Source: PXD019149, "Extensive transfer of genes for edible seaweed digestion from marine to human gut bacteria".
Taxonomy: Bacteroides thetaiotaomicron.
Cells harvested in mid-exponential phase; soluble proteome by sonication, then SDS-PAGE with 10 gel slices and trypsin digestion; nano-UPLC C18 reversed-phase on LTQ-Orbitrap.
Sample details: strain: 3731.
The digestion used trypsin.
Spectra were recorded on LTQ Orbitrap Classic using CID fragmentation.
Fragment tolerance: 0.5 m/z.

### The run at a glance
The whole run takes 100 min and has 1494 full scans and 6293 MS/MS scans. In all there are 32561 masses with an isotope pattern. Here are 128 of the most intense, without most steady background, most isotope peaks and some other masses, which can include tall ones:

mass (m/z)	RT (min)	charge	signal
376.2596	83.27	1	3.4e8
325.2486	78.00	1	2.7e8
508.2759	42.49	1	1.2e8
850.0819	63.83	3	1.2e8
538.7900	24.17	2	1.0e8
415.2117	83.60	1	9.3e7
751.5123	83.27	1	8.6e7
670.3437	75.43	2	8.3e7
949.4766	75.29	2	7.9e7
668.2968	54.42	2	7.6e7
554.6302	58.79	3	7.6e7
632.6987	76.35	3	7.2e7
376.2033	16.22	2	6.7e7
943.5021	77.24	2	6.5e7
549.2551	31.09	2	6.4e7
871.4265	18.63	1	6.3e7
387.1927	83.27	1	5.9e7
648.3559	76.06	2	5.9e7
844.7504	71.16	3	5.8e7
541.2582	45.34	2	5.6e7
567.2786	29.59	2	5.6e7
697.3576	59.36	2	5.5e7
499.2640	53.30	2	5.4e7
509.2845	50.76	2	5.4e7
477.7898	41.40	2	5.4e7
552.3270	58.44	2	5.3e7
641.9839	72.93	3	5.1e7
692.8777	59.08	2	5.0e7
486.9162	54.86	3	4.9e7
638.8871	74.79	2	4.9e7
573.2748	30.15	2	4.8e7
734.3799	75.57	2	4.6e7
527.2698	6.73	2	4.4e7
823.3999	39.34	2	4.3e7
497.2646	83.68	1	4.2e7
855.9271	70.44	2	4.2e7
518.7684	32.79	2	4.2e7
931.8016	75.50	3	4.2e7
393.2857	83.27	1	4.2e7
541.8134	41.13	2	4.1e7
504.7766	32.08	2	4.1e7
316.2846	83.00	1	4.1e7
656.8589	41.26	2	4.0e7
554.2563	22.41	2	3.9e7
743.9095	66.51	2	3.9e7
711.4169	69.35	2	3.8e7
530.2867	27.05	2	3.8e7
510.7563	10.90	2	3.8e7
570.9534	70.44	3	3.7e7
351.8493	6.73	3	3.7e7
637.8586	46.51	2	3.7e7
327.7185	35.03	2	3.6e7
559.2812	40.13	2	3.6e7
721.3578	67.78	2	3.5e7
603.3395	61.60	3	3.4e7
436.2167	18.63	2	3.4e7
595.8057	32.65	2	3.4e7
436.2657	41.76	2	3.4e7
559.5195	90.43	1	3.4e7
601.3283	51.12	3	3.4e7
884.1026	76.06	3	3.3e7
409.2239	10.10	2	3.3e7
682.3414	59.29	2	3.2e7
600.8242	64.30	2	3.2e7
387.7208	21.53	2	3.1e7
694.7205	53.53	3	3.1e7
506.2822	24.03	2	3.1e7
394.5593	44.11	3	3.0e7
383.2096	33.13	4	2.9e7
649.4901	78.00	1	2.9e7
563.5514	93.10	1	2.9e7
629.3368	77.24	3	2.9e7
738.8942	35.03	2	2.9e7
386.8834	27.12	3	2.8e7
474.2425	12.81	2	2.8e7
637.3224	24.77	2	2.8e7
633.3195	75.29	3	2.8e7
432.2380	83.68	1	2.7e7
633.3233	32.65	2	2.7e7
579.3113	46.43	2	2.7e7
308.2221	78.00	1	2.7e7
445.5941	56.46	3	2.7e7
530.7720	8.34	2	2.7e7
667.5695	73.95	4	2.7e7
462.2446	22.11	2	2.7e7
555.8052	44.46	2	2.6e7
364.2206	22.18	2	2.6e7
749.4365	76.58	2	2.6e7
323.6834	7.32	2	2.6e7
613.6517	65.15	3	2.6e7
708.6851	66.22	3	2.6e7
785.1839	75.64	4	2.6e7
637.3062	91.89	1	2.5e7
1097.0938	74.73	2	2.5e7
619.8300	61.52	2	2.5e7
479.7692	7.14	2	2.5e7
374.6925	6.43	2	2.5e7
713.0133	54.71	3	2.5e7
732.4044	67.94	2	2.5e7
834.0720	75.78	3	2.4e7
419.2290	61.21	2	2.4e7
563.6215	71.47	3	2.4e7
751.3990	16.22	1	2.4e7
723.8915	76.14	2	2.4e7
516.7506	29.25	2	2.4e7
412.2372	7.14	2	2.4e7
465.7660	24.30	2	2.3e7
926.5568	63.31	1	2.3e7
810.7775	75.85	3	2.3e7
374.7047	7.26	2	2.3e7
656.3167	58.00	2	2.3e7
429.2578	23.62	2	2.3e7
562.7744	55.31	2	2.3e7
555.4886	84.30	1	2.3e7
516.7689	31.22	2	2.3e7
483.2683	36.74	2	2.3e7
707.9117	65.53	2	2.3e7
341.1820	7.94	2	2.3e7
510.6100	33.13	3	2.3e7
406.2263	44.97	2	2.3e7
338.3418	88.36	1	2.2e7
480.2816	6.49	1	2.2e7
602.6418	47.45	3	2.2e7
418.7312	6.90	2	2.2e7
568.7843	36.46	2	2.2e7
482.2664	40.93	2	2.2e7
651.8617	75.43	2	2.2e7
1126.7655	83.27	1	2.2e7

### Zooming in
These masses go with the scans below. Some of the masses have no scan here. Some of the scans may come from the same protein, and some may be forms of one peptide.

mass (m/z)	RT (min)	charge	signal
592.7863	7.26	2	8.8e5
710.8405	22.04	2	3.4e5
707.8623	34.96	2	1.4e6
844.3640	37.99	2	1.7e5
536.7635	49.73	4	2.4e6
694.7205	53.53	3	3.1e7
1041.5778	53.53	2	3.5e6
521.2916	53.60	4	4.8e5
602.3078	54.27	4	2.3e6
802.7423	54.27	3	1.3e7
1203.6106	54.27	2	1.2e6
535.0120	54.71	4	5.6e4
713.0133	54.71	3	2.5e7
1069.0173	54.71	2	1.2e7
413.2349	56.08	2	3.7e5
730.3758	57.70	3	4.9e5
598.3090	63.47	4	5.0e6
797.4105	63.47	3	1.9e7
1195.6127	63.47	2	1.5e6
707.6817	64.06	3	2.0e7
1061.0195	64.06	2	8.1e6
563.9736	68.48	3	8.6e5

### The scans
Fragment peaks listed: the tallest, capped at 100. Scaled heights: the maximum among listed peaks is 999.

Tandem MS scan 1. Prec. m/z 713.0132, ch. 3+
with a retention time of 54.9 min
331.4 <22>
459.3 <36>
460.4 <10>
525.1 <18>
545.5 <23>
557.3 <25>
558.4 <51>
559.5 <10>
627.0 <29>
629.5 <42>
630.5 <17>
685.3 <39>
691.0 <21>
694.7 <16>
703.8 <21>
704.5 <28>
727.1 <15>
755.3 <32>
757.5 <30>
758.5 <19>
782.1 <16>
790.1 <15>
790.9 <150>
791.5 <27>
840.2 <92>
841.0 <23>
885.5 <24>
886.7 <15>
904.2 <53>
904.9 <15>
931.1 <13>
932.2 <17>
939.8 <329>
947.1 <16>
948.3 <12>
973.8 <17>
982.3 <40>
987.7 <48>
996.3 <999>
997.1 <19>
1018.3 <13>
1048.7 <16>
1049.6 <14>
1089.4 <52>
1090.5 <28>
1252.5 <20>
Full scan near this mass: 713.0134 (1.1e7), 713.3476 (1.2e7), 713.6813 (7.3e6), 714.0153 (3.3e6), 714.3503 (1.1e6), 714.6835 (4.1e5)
Marked peaks:
y3: 331.4
y4: 459.3
y5: 558.4
y6: 629.5
y7: 757.5
y8: 885.5
b5: 557.3
b6: 685.3
b10: 1089.4
b10++: 545.5
b11: 1252.5
b11++: 627.0
b12++: 691.0
b13++: 755.3
b15++: 840.2
b16++: 904.2
b17++: 939.8
b18++: 996.3
y4 isotope: 460.4
y5 isotope: 559.5
y6 isotope: 630.5
y7 isotope: 758.5
y8 isotope: 886.7
b10 isotope: 1090.5
Leading candidate: AEEQVQDM[+15.9949]AAYQQAVQALK (confidence 0.99)

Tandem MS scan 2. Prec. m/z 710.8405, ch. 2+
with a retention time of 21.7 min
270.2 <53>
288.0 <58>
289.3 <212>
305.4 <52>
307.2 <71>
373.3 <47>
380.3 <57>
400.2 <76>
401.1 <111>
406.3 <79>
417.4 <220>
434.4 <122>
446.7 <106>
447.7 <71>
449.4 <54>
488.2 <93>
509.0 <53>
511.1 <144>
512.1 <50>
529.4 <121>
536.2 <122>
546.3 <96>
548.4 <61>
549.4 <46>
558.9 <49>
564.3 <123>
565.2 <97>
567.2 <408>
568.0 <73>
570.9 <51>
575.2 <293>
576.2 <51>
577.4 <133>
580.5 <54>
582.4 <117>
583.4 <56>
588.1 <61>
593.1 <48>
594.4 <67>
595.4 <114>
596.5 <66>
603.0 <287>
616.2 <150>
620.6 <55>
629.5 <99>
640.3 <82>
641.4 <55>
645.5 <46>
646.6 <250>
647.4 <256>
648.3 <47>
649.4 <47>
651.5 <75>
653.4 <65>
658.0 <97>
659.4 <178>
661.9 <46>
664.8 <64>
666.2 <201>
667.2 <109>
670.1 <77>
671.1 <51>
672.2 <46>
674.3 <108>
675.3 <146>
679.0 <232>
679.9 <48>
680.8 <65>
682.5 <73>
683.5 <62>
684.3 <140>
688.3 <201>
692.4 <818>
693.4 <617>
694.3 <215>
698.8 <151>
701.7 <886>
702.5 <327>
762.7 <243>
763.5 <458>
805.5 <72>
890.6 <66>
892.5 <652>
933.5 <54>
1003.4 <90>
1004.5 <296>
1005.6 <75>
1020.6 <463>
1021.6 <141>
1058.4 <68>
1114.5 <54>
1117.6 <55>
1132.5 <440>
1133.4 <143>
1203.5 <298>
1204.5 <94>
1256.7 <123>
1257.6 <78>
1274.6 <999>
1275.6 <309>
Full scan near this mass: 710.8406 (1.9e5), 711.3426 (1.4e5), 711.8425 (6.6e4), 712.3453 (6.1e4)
Marked peaks:
y3: 289.3
y4: 417.4
y5: 488.2
y6: 616.2
y7: 763.5
y8: 892.5
y8++: 446.7
y9: 1020.6
y10++: 567.2
y11++: 603.0
y12++: 653.4
b4: 401.1
b5: 529.4
b7: 805.5
b8: 933.5
b9: 1004.5
b10: 1132.5
b11: 1203.5
b12: 1274.6
y4-NH3: 400.2
b3-H2O: 270.2
b6-H2O: 640.3
b10-H2O: 1114.5
b12-H2O: 1256.7
a4: 373.3
y9++ or b5-H2O: 511.1
parent-H2O++: 701.7
b9 isotope: 1005.6
y9 isotope: 1021.6
b10 isotope: 1133.4
b12 isotope: 1275.6
Leading candidate: DTALQEM[+15.9949]QAQAAK (confidence 0.99)

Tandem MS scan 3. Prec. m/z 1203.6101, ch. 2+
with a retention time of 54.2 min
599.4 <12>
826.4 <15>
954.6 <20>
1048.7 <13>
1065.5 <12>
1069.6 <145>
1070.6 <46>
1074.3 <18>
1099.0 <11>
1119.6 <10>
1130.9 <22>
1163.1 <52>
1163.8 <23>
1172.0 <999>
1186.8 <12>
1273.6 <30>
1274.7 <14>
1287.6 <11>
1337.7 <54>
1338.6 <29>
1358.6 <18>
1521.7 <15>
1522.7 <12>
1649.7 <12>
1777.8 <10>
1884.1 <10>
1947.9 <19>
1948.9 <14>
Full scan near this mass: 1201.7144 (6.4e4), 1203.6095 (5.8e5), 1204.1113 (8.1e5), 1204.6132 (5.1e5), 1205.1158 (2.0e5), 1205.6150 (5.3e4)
Relative to scan 1, the neutral mass is about 269.19 Da heavier. Shifted by that mass, divided by the ion's charge: scan 1's b5 to 826.4 (b7 here), b6 to 954.6 (b8 here), b10 to 1358.6 (b12 here), b11 to 1521.7 (b13 here), b18++ to 1130.9 (b20++ here).
Marked peaks:
y12: 1337.7
b7: 826.4
b8: 954.6
b9: 1069.6
b11: 1287.6
b12: 1358.6
b13: 1521.7
b14: 1649.7
b15: 1777.8
b17: 1947.9
b20++: 1130.9
b9 isotope: 1070.6
y12 isotope: 1338.6
b13 isotope: 1522.7
b17 isotope: 1948.9
Leading candidate: LRAEEQVQDM[+15.9949]AAYQQAVQALK (confidence 0.99)

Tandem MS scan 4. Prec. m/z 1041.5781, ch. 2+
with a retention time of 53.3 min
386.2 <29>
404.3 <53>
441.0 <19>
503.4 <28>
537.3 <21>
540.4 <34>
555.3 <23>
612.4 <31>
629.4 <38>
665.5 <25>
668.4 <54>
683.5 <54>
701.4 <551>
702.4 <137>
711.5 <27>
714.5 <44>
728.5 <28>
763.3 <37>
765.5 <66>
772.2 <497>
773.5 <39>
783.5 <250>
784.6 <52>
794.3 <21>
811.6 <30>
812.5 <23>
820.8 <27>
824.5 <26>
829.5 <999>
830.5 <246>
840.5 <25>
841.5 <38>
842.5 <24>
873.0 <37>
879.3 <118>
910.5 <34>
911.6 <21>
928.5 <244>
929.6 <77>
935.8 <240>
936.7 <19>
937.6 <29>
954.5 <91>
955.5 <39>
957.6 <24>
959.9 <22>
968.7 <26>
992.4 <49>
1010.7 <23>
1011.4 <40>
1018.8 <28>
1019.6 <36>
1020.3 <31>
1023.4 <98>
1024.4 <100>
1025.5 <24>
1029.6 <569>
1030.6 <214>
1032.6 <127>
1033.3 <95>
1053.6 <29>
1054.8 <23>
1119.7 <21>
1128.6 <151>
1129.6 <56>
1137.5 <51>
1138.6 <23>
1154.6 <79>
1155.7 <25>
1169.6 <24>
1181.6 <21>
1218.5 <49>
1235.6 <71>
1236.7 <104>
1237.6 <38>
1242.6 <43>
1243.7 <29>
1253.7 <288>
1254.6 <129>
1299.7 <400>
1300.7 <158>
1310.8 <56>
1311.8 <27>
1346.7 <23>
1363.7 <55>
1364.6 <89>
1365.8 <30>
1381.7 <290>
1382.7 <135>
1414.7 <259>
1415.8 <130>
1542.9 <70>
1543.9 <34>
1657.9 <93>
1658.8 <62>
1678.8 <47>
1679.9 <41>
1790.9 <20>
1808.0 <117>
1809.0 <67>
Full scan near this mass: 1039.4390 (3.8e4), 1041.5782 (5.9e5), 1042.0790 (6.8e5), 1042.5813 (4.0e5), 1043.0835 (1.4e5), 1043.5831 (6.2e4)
Marked peaks:
y4: 404.3
y5: 503.4
y7: 701.4
y9: 829.5
y10: 928.5
y11: 1029.6
y12: 1128.6
y13: 1242.6
y14: 1299.7
y15: 1414.7
y16: 1542.9
y16++: 772.2
y17: 1657.9
y18++: 879.3
y19++: 935.8
b5: 540.4
b6: 668.4
b7: 783.5
b8: 840.5
b9: 954.5
b10: 1053.6
b11: 1154.6
b12: 1253.7
b13: 1310.8
b14: 1381.7
b17: 1678.8
b18: 1808.0
y4-H2O: 386.2
y7-H2O: 683.5
y10-H2O: 910.5
b7-H2O: 765.5
b9-NH3: 937.6
b12-NH3: 1236.7
b14-H2O: 1363.7
b18-NH3: 1790.9
parent-H2O++: 1032.6
y7 isotope: 702.4
b7 isotope: 784.6
y9 isotope: 830.5
y10-H2O isotope: 911.6
y10 isotope: 929.6
b9 isotope: 955.5
y11 isotope: 1030.6
b10 isotope: 1054.8
y12 isotope: 1129.6
b11 isotope: 1155.7
b12-NH3 isotope: 1237.6
y13 isotope: 1243.7
b12 isotope: 1254.6
y14 isotope: 1300.7
b13 isotope: 1311.8
b14 isotope: 1382.7
y15 isotope: 1415.8
y16 isotope: 1543.9
y17 isotope: 1658.8
b17 isotope: 1679.9
b18 isotope: 1809.0
Leading candidate: VLLVDKDGNVTVGAPTVEGAK (confidence 0.99)

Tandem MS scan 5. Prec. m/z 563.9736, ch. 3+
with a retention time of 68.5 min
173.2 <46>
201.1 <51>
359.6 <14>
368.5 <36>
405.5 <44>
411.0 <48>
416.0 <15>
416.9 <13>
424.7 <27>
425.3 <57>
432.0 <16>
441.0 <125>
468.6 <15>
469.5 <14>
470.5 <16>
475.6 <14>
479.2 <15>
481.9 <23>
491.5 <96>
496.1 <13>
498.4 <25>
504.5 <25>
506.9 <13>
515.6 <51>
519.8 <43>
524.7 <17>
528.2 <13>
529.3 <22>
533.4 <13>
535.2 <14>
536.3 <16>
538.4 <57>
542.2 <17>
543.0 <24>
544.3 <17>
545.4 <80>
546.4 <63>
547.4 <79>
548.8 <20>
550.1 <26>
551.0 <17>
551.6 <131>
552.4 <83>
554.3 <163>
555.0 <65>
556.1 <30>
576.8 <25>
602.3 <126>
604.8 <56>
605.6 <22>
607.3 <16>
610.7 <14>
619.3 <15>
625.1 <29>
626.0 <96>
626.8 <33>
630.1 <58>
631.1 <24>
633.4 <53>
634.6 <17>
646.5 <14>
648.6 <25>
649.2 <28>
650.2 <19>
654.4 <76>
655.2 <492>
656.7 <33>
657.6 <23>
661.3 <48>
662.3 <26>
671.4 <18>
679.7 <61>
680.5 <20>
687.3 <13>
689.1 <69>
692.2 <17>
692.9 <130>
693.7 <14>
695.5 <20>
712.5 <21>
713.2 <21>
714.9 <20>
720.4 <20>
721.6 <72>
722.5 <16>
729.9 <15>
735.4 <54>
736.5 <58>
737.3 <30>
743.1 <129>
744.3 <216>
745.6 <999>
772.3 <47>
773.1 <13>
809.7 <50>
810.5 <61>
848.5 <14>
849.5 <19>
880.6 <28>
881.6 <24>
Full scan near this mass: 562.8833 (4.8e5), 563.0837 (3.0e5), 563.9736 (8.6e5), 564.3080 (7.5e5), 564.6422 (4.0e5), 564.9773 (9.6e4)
Marked peaks: no assignments
Leading candidate: not identified

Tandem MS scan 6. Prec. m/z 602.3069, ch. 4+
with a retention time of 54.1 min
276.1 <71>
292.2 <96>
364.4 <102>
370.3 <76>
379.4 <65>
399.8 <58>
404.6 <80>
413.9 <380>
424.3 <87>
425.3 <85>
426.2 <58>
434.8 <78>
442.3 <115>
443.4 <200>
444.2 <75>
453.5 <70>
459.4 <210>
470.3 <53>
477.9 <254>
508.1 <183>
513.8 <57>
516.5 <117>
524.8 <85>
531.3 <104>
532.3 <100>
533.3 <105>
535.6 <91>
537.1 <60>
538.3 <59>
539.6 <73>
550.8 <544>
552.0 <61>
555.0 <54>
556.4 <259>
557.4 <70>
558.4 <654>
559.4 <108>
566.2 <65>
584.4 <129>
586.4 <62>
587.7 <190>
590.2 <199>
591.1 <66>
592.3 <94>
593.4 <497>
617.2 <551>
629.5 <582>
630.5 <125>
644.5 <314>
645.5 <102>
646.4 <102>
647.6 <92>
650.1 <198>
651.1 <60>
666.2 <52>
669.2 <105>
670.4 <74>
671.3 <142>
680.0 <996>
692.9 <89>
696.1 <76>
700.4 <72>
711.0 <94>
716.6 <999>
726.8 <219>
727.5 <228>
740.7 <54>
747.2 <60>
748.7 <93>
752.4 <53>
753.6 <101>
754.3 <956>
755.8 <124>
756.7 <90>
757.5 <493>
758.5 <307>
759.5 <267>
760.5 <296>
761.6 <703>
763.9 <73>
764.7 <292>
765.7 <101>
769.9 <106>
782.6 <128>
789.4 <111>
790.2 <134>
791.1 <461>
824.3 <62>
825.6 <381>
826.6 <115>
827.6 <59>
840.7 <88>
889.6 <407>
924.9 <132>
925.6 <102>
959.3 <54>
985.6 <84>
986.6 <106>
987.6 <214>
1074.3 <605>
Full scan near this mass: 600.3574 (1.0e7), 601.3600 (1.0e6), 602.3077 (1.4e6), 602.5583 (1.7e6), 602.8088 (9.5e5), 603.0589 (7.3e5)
Relative to scan 1, the neutral mass is about 269.18 Da heavier. Recurring here: that scan's y4, y5, y6 and y7. Shifted by that mass, divided by the ion's charge: that scan's b10++ to 680.0 (b12++ here), b11++ to 761.6 (b13++ here), b12++ to 825.6 (b14++ here), b13++ to 889.6 (b15++ here), b17++ to 1074.3 (b19++ here).
Marked peaks:
y4: 459.4
y5: 558.4
y6: 629.5
y7: 757.5
y7++: 379.4
y13++: 726.8
y14++: 791.1
y15++: 840.7
b4: 470.3
b6: 727.5
b6++: 364.4
b7++: 413.9
b8++: 477.9
b9++: 535.6
b11++: 644.5
b12++: 680.0
b13++: 761.6
b14++: 825.6
b15++: 889.6
b16++: 924.9
b19++: 1074.3
y4-NH3 or a4: 442.3
y5 isotope: 559.4
y6 isotope: 630.5
y7 isotope: 758.5
Leading candidate: LRAEEQVQDM[+15.9949]AAYQQAVQALK (confidence 0.99)

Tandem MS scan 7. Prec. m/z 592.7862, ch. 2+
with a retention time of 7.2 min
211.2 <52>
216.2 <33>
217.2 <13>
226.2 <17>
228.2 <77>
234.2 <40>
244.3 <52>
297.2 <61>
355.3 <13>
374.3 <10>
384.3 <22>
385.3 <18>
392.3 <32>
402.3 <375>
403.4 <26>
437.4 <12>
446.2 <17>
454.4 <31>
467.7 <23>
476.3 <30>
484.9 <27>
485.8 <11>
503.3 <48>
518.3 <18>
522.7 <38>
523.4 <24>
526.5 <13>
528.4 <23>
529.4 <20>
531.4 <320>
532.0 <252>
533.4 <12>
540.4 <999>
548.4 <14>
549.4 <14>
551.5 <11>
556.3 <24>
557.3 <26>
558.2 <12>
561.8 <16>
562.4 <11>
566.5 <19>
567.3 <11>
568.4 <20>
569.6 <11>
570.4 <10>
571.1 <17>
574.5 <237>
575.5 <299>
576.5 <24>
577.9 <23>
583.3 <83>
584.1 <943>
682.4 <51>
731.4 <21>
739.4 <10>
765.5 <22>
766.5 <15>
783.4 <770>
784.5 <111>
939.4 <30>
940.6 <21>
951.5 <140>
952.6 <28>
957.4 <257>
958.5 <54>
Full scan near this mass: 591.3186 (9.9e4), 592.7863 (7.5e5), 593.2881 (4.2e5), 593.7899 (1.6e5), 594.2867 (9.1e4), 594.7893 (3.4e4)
Marked peaks:
y2: 234.2
y4: 402.3
y5: 503.3
y7: 731.4
y9: 957.4
y10++: 557.3
b2: 228.2
b4: 454.4
b6: 682.4
b7: 783.4
b9: 951.5
b10++: 540.4
y2-H2O: 216.2
y4-H2O: 384.3
y9-H2O: 939.4
b2-NH3: 211.2
b7-H2O: 765.5
a3: 297.2
parent-H2O++: 584.1
y4 isotope: 403.4
b7 isotope: 784.5
b9 isotope: 952.6
y9 isotope: 958.5
Leading candidate: ARPENNTPAQS (confidence 0.99)

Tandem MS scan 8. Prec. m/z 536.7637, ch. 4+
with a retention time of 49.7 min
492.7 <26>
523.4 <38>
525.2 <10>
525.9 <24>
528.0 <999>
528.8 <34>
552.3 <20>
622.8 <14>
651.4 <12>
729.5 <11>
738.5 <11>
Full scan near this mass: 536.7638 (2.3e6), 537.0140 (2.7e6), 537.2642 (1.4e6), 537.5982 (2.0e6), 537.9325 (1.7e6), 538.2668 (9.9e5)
Marked peaks:
y4: 552.3
Leading candidate: LFVHHIEGAEN[+0.9840]GSTVEFEK (confidence 0.45)

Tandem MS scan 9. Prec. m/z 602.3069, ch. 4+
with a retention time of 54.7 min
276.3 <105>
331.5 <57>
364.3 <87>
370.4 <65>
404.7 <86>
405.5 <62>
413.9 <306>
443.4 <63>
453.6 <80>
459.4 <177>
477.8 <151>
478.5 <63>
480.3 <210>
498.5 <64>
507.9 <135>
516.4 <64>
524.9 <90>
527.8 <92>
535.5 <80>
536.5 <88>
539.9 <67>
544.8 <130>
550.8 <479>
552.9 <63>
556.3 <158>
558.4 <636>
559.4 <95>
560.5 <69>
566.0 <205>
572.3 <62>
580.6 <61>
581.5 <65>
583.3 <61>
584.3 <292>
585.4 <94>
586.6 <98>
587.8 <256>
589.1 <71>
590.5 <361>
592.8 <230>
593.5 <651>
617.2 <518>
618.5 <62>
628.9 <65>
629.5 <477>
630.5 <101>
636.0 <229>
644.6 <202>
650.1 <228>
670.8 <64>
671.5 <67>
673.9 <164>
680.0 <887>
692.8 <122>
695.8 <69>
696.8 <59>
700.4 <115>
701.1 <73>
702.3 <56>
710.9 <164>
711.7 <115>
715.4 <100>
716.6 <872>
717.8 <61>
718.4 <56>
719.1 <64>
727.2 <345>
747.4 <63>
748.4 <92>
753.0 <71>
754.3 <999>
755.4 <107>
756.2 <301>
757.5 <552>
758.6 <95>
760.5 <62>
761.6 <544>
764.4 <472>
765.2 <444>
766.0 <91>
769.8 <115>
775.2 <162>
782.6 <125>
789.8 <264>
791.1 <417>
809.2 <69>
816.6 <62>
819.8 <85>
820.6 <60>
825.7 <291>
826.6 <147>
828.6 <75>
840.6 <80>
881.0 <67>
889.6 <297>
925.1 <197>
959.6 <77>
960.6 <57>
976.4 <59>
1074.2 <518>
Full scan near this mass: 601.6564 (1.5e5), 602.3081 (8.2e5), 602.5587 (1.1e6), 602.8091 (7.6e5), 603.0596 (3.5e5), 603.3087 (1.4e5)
The same precursor as scan 6. Shared peaks include that scan's b16++, b19++, y4, y5, y6, y7, y14++ and y15++.
Marked peaks:
y4: 459.4
y5: 558.4
y6: 629.5
y7: 757.5
y9++: 524.9
y14++: 791.1
y15++: 840.6
b6++: 364.3
b7++: 413.9
b8++: 477.8
b11++: 644.6
b12++: 680.0
b13++: 761.6
b14++: 825.7
b15++: 889.6
b16++: 925.1
b19++: 1074.2
b6 or y13++: 727.2
y5 isotope: 559.4
y6 isotope: 630.5
y7 isotope: 758.6
Leading candidate: LRAEEQVQDM[+15.9949]AAYQQAVQALK (confidence 0.99)

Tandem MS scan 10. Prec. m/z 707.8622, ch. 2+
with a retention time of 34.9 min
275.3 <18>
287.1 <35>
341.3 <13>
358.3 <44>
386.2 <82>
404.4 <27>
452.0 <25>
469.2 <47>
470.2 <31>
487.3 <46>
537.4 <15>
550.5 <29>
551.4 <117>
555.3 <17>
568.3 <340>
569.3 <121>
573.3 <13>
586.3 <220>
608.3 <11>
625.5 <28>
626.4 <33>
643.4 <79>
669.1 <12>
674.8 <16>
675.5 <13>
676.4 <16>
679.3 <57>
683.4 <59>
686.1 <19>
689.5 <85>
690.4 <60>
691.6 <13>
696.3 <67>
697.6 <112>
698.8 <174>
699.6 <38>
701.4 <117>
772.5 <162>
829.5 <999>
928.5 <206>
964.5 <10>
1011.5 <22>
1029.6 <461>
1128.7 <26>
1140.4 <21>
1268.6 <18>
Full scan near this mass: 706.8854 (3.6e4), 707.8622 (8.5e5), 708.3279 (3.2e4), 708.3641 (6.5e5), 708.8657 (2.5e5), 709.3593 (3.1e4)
Relative to scan 4, the neutral mass is about 667.43 Da lighter. The peaks in common include scan 4's y4, y7, y9, y10, y11 and y12. Moved by the same mass: scan 4's b9 to 287.1 (b3 here), b10 to 386.2 (b4 here), b11 to 487.3 (b5 here), b12 to 586.3 (b6 here), b13 to 643.4 (b7 here).
Marked peaks:
y3: 275.3
y4: 404.4
y7: 701.4
y8: 772.5
y9: 829.5
y10: 928.5
y11: 1029.6
y12: 1128.7
b3: 287.1
b4: 386.2
b5: 487.3
b6: 586.3
b7: 643.4
b11: 1011.5
y7-H2O: 683.4
b5-H2O: 469.2
b6-H2O: 568.3
b7-H2O: 625.5
b7-NH3: 626.4
b8-H2O: 696.3
a4: 358.3
parent-H2O++: 698.8
Leading candidate: DGNVTVGAPTVEGAK (confidence 0.99)

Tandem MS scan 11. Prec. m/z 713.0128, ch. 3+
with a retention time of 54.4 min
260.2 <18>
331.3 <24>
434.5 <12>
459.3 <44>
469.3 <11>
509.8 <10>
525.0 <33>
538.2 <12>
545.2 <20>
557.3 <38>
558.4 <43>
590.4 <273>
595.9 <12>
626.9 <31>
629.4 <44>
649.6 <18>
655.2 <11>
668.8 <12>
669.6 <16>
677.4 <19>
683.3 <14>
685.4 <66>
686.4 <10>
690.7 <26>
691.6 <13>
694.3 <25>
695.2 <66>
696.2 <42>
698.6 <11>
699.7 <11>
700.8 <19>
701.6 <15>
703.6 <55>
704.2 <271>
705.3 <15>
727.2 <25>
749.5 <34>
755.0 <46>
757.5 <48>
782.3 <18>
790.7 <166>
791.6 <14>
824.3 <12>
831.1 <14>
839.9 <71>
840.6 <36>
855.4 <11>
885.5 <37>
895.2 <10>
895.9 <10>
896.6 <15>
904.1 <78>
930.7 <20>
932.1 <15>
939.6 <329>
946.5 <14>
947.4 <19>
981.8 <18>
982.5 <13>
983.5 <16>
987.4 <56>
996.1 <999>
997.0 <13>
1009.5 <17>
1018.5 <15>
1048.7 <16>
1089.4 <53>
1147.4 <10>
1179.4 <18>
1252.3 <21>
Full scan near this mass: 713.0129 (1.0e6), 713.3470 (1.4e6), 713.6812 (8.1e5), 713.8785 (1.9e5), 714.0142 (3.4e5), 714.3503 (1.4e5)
The same precursor as scan 1. Shared peaks include scan 1's b17++, b18++, y3, y4, y5, y6, y7 and y8.
Marked peaks:
y3: 331.3
y4: 459.3
y5: 558.4
y6: 629.4
y7: 757.5
y8: 885.5
y9++: 525.0
y13++: 727.2
b5: 557.3
b6: 685.4
b10: 1089.4
b11++: 626.9
b13++: 755.0
b14++: 790.7
b15++: 839.9
b16++: 904.1
b17++: 939.6
b18++: 996.1
b6 isotope: 686.4
Leading candidate: AEEQVQDM[+15.9949]AAYQQAVQALK (confidence 0.99)

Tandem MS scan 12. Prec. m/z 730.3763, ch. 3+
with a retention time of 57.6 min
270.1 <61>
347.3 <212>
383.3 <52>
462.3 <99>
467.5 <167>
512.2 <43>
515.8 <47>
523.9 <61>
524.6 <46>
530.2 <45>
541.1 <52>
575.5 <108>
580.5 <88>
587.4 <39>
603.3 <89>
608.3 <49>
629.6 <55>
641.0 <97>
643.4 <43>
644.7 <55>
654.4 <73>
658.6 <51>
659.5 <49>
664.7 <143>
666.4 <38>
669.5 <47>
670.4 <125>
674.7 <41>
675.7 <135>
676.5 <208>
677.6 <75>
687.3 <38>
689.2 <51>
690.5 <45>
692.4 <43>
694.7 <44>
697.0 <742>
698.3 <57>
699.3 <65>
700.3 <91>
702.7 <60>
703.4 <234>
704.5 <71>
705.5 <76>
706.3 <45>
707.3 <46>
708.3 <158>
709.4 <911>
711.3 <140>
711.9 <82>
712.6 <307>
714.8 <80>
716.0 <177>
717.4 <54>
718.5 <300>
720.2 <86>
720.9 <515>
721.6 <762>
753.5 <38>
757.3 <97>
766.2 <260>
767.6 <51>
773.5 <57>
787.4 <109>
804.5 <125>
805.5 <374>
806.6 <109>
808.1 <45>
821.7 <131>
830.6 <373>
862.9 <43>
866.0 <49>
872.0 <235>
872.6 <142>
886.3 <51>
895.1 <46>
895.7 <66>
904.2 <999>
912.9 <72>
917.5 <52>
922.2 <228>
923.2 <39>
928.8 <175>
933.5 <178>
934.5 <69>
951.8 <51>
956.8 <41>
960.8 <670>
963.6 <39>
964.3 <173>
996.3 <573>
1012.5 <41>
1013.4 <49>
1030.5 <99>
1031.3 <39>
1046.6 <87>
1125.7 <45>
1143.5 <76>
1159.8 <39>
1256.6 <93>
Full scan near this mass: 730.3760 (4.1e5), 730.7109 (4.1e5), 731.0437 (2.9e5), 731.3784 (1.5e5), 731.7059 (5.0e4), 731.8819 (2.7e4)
Marked peaks:
y3: 347.3
y4: 462.3
y5: 575.5
y6: 676.5
y7: 805.5
y8: 933.5
y9: 1046.6
y9++: 523.9
y10: 1159.8
y10++: 580.5
y12++: 709.4
y13++: 766.2
y14++: 830.6
y15++: 904.2
y15+++: 603.3
y16++: 960.8
y16+++: 641.0
y17++: 996.3
y17+++: 664.7
y18+++: 697.0
b3: 270.1
b4: 383.3
b5: 530.2
b7: 773.5
b9: 1030.5
b10: 1143.5
b11: 1256.6
b14++: 808.1
b16++: 922.2
y7-H2O: 787.4
y14-H2O++: 821.7
y6 isotope: 677.6
y7 isotope: 806.6
y8 isotope: 934.5
b9 isotope: 1031.3
Leading candidate: TPALM[+15.9949]ENQEIIKETIDTAR (confidence 0.99)

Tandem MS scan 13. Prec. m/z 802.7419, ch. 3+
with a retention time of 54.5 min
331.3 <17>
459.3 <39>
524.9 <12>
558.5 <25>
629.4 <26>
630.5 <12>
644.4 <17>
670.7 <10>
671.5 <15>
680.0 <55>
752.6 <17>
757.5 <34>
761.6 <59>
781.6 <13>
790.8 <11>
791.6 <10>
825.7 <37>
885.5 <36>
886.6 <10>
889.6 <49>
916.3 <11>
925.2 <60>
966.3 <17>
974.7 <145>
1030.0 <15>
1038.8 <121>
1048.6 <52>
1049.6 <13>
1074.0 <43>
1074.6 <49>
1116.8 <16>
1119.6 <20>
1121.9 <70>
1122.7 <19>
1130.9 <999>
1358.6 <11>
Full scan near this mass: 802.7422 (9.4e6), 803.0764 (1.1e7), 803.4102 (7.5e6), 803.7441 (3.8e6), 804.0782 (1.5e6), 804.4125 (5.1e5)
Same neutral mass as scan 6, at another charge and at about the same time. Shared peaks include that scan's b14++, b15++, b16++, b19++, y4, y5, y6 and y7.
Marked peaks:
y3: 331.3
y4: 459.3
y5: 558.5
y6: 629.4
y7: 757.5
y8: 885.5
y9: 1048.6
b12: 1358.6
b12++: 680.0
b13++: 761.6
b14++: 825.7
b15++: 889.6
b16++: 925.2
b17++: 974.7
b18++: 1038.8
b19++: 1074.0
b20++: 1130.9
y6 isotope: 630.5
y8 isotope: 886.6
y9 isotope: 1049.6
Leading candidate: LRAEEQVQDM[+15.9949]AAYQQAVQALK (confidence 0.99)

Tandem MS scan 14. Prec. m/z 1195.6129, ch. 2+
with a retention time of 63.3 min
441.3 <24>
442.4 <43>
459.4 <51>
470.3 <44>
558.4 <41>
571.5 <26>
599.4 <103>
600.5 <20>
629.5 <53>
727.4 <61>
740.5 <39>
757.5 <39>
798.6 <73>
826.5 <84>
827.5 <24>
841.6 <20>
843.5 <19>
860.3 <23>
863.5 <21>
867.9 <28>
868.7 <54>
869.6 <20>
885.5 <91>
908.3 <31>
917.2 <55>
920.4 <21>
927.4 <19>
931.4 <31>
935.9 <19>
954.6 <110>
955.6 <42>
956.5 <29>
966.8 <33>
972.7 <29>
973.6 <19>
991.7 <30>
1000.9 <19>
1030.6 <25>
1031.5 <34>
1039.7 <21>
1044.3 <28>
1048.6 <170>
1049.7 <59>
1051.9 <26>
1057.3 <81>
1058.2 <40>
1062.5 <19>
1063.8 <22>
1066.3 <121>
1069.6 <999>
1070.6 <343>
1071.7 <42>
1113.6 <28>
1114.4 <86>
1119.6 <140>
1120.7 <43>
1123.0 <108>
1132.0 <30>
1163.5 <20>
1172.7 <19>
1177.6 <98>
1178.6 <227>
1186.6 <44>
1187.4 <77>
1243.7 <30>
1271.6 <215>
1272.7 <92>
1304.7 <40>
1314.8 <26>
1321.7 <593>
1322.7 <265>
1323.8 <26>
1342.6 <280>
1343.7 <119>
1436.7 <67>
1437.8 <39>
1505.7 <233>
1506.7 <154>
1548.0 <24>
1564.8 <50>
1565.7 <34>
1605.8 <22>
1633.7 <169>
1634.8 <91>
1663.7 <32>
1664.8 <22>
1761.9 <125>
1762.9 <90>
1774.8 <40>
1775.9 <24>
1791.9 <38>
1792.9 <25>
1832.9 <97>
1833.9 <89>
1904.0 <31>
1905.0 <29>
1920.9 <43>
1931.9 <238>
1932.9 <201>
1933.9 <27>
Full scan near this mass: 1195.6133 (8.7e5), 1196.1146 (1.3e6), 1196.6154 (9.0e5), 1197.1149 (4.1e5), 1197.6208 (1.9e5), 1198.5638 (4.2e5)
Compared with scan 6, the neutral mass is about 15.99 Da lighter. The peaks in common include that scan's b4, b6, y4, y5, y6 and y7. Moved by the same mass, divided by the ion's charge: scan 6's b19++ to 1066.3.
Marked peaks:
y4: 459.4
y5: 558.4
y6: 629.5
y7: 757.5
y8: 885.5
y9: 1048.6
y10: 1119.6
y12: 1321.7
y13: 1436.7
y14: 1564.8
y16: 1791.9
y17: 1920.9
b4: 470.3
b5: 599.4
b6: 727.4
b7: 826.5
b8: 954.6
b9: 1069.6
b11: 1271.6
b12: 1342.6
b13: 1505.7
b14: 1633.7
b15: 1761.9
b16: 1832.9
b17: 1931.9
b19++: 1066.3
y4-H2O: 441.3
y7-NH3: 740.5
y9-NH3: 1031.5
y12-NH3: 1304.7
y16-NH3: 1774.8
a7: 798.6
a11: 1243.7
a14: 1605.8
b5 isotope: 600.5
b7 isotope: 827.5
b8 isotope: 955.6
y9 isotope: 1049.7
b9 isotope: 1070.6
y10 isotope: 1120.7
b11 isotope: 1272.7
y12 isotope: 1322.7
b12 isotope: 1343.7
y13 isotope: 1437.8
b13 isotope: 1506.7
y14 isotope: 1565.7
b14 isotope: 1634.8
b15 isotope: 1762.9
y16-NH3 isotope: 1775.9
y16 isotope: 1792.9
b16 isotope: 1833.9
b17 isotope: 1932.9
Leading candidate: LRAEEQVQDMAAYQQAVQALK (confidence 0.99)

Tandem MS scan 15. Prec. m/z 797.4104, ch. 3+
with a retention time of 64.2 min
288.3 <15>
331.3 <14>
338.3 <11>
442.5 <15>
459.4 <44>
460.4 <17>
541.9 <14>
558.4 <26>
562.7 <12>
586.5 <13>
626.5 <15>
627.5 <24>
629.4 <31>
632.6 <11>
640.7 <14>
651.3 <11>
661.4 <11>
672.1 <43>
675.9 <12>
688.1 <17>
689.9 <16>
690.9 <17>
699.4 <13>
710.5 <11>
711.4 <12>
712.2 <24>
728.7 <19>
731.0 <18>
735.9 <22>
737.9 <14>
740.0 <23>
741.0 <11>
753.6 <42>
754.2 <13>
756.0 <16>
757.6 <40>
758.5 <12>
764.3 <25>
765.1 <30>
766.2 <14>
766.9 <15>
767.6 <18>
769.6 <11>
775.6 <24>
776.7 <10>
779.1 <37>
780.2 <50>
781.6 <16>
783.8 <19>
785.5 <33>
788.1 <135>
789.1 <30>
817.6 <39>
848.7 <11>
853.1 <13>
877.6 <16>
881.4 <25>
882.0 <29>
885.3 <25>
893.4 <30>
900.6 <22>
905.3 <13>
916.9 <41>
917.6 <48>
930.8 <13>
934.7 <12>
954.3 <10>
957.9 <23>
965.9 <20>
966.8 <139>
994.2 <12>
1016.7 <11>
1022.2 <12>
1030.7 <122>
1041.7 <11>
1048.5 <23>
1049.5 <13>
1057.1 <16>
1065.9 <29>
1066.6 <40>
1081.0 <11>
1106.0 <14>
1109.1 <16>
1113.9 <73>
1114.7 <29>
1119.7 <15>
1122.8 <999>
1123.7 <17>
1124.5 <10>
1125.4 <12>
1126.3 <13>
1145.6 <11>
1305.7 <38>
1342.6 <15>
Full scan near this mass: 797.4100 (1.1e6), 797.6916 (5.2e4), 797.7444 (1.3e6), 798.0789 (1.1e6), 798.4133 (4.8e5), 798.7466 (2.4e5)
The same neutral mass as scan 14, in a different charge state. Shared peaks include that scan's y4, y5, y6, y7 and y9.
Marked peaks:
y4: 459.4
y5: 558.4
y6: 629.4
y7: 757.6
y9: 1048.5
b12++: 672.1
b13++: 753.6
b14++: 817.6
b16++: 916.9
b17++: 966.8
b20++: 1122.8
b11-H2O++: 627.5
b18++ or y9-H2O: 1030.7
y4 isotope: 460.4
y7 isotope: 758.5
y9 isotope: 1049.5
Leading candidate: LRAEEQVQDMAAYQQAVQALK (confidence 0.99)

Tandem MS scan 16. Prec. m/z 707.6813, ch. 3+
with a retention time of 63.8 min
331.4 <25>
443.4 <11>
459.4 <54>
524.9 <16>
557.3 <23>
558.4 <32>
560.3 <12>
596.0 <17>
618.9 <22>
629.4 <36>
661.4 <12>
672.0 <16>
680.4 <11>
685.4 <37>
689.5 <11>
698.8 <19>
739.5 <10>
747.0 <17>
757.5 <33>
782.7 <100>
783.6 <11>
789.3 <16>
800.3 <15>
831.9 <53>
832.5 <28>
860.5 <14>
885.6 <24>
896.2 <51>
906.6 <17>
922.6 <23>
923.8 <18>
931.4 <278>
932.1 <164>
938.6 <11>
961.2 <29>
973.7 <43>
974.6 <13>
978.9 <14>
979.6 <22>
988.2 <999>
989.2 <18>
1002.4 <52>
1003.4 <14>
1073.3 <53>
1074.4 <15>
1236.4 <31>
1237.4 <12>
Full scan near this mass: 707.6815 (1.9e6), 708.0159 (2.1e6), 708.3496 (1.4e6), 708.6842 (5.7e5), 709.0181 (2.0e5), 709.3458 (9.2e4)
Compared with scan 11, the neutral mass is about 15.99 Da lighter. Recurring here: scan 11's b5, b6, y3, y4, y5, y6, y7 and y8. Moved by the same mass, divided by the ion's charge: that scan's b11++ to 618.9, b14++ to 782.7, b15++ to 831.9, b16++ to 896.2, b18++ to 988.2.
Marked peaks:
y3: 331.4
y4: 459.4
y5: 558.4
y6: 629.4
y7: 757.5
y8: 885.6
y15++: 832.5
y17++: 961.2
b5: 557.3
b6: 685.4
b8: 931.4
b9: 1002.4
b11++: 618.9
b14++: 782.7
b15++: 831.9
b16++: 896.2
b18++: 988.2
b17-H2O++: 922.6
b9 isotope: 1003.4
Leading candidate: AEEQVQDMAAYQQAVQALK (confidence 0.99)

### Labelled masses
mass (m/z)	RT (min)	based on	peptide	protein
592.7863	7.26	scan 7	ARPENNTPAQS	DUF4199 domain-containing protein (A0A139L0I7)
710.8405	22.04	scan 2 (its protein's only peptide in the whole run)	DTALQEM[+15.9949]QAQAAK	BT_3410 (rests on one peptide)
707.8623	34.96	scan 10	DGNVTVGAPTVEGAK	rplU
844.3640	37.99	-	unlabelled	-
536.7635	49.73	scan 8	LFVHHIEGAEN[+0.9840]GSTVEFEK (only a guess)	rplU, if the peptide is right
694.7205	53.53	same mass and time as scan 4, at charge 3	VLLVDKDGNVTVGAPTVEGAK	rplU
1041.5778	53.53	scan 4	VLLVDKDGNVTVGAPTVEGAK	rplU
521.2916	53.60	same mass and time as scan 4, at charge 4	VLLVDKDGNVTVGAPTVEGAK	rplU
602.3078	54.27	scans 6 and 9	LRAEEQVQDM[+15.9949]AAYQQAVQALK	DUF4251 domain-containing protein (A0A0P0FC02)
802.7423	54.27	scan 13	LRAEEQVQDM[+15.9949]AAYQQAVQALK	DUF4251 domain-containing protein (A0A0P0FC02)
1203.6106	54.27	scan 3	LRAEEQVQDM[+15.9949]AAYQQAVQALK	DUF4251 domain-containing protein (A0A0P0FC02)
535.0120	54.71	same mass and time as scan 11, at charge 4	AEEQVQDM[+15.9949]AAYQQAVQALK	DUF4251 domain-containing protein (A0A0P0FC02)
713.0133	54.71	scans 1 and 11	AEEQVQDM[+15.9949]AAYQQAVQALK	DUF4251 domain-containing protein (A0A0P0FC02)
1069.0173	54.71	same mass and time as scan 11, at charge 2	AEEQVQDM[+15.9949]AAYQQAVQALK	DUF4251 domain-containing protein (A0A0P0FC02)
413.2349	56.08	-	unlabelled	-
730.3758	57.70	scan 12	TPALM[+15.9949]ENQEIIKETIDTAR	DUF4199 domain-containing protein (A0A139L0I7)
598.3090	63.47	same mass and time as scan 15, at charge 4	LRAEEQVQDMAAYQQAVQALK	DUF4251 domain-containing protein (A0A0P0FC02)
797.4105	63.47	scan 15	LRAEEQVQDMAAYQQAVQALK	DUF4251 domain-containing protein (A0A0P0FC02)
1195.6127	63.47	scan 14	LRAEEQVQDMAAYQQAVQALK	DUF4251 domain-containing protein (A0A0P0FC02)
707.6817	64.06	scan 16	AEEQVQDMAAYQQAVQALK	DUF4251 domain-containing protein (A0A0P0FC02)
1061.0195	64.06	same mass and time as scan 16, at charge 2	AEEQVQDMAAYQQAVQALK	DUF4251 domain-containing protein (A0A0P0FC02)
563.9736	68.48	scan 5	unlabelled	-

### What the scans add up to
- Scans 1, 3, 6, 9, 11, 13, 14, 15 and 16: 2 peptides of DUF4251 domain-containing protein (BatF92_14120, A0A0P0FC02). These scans cover residues 44-64 of its 196 residues.
- Scans 4 and 10: 2 peptides of Large ribosomal subunit protein bL21 (rplU, Q89ZR2). These scans cover residues 39-59 of its 105 residues. Scan 8 may belong here too.
- Scans 7 and 12: 2 peptides of DUF4199 domain-containing protein (DW011_09060, A0A139L0I7). These scans cover residues 121-139 and 173-183 of its 183 residues.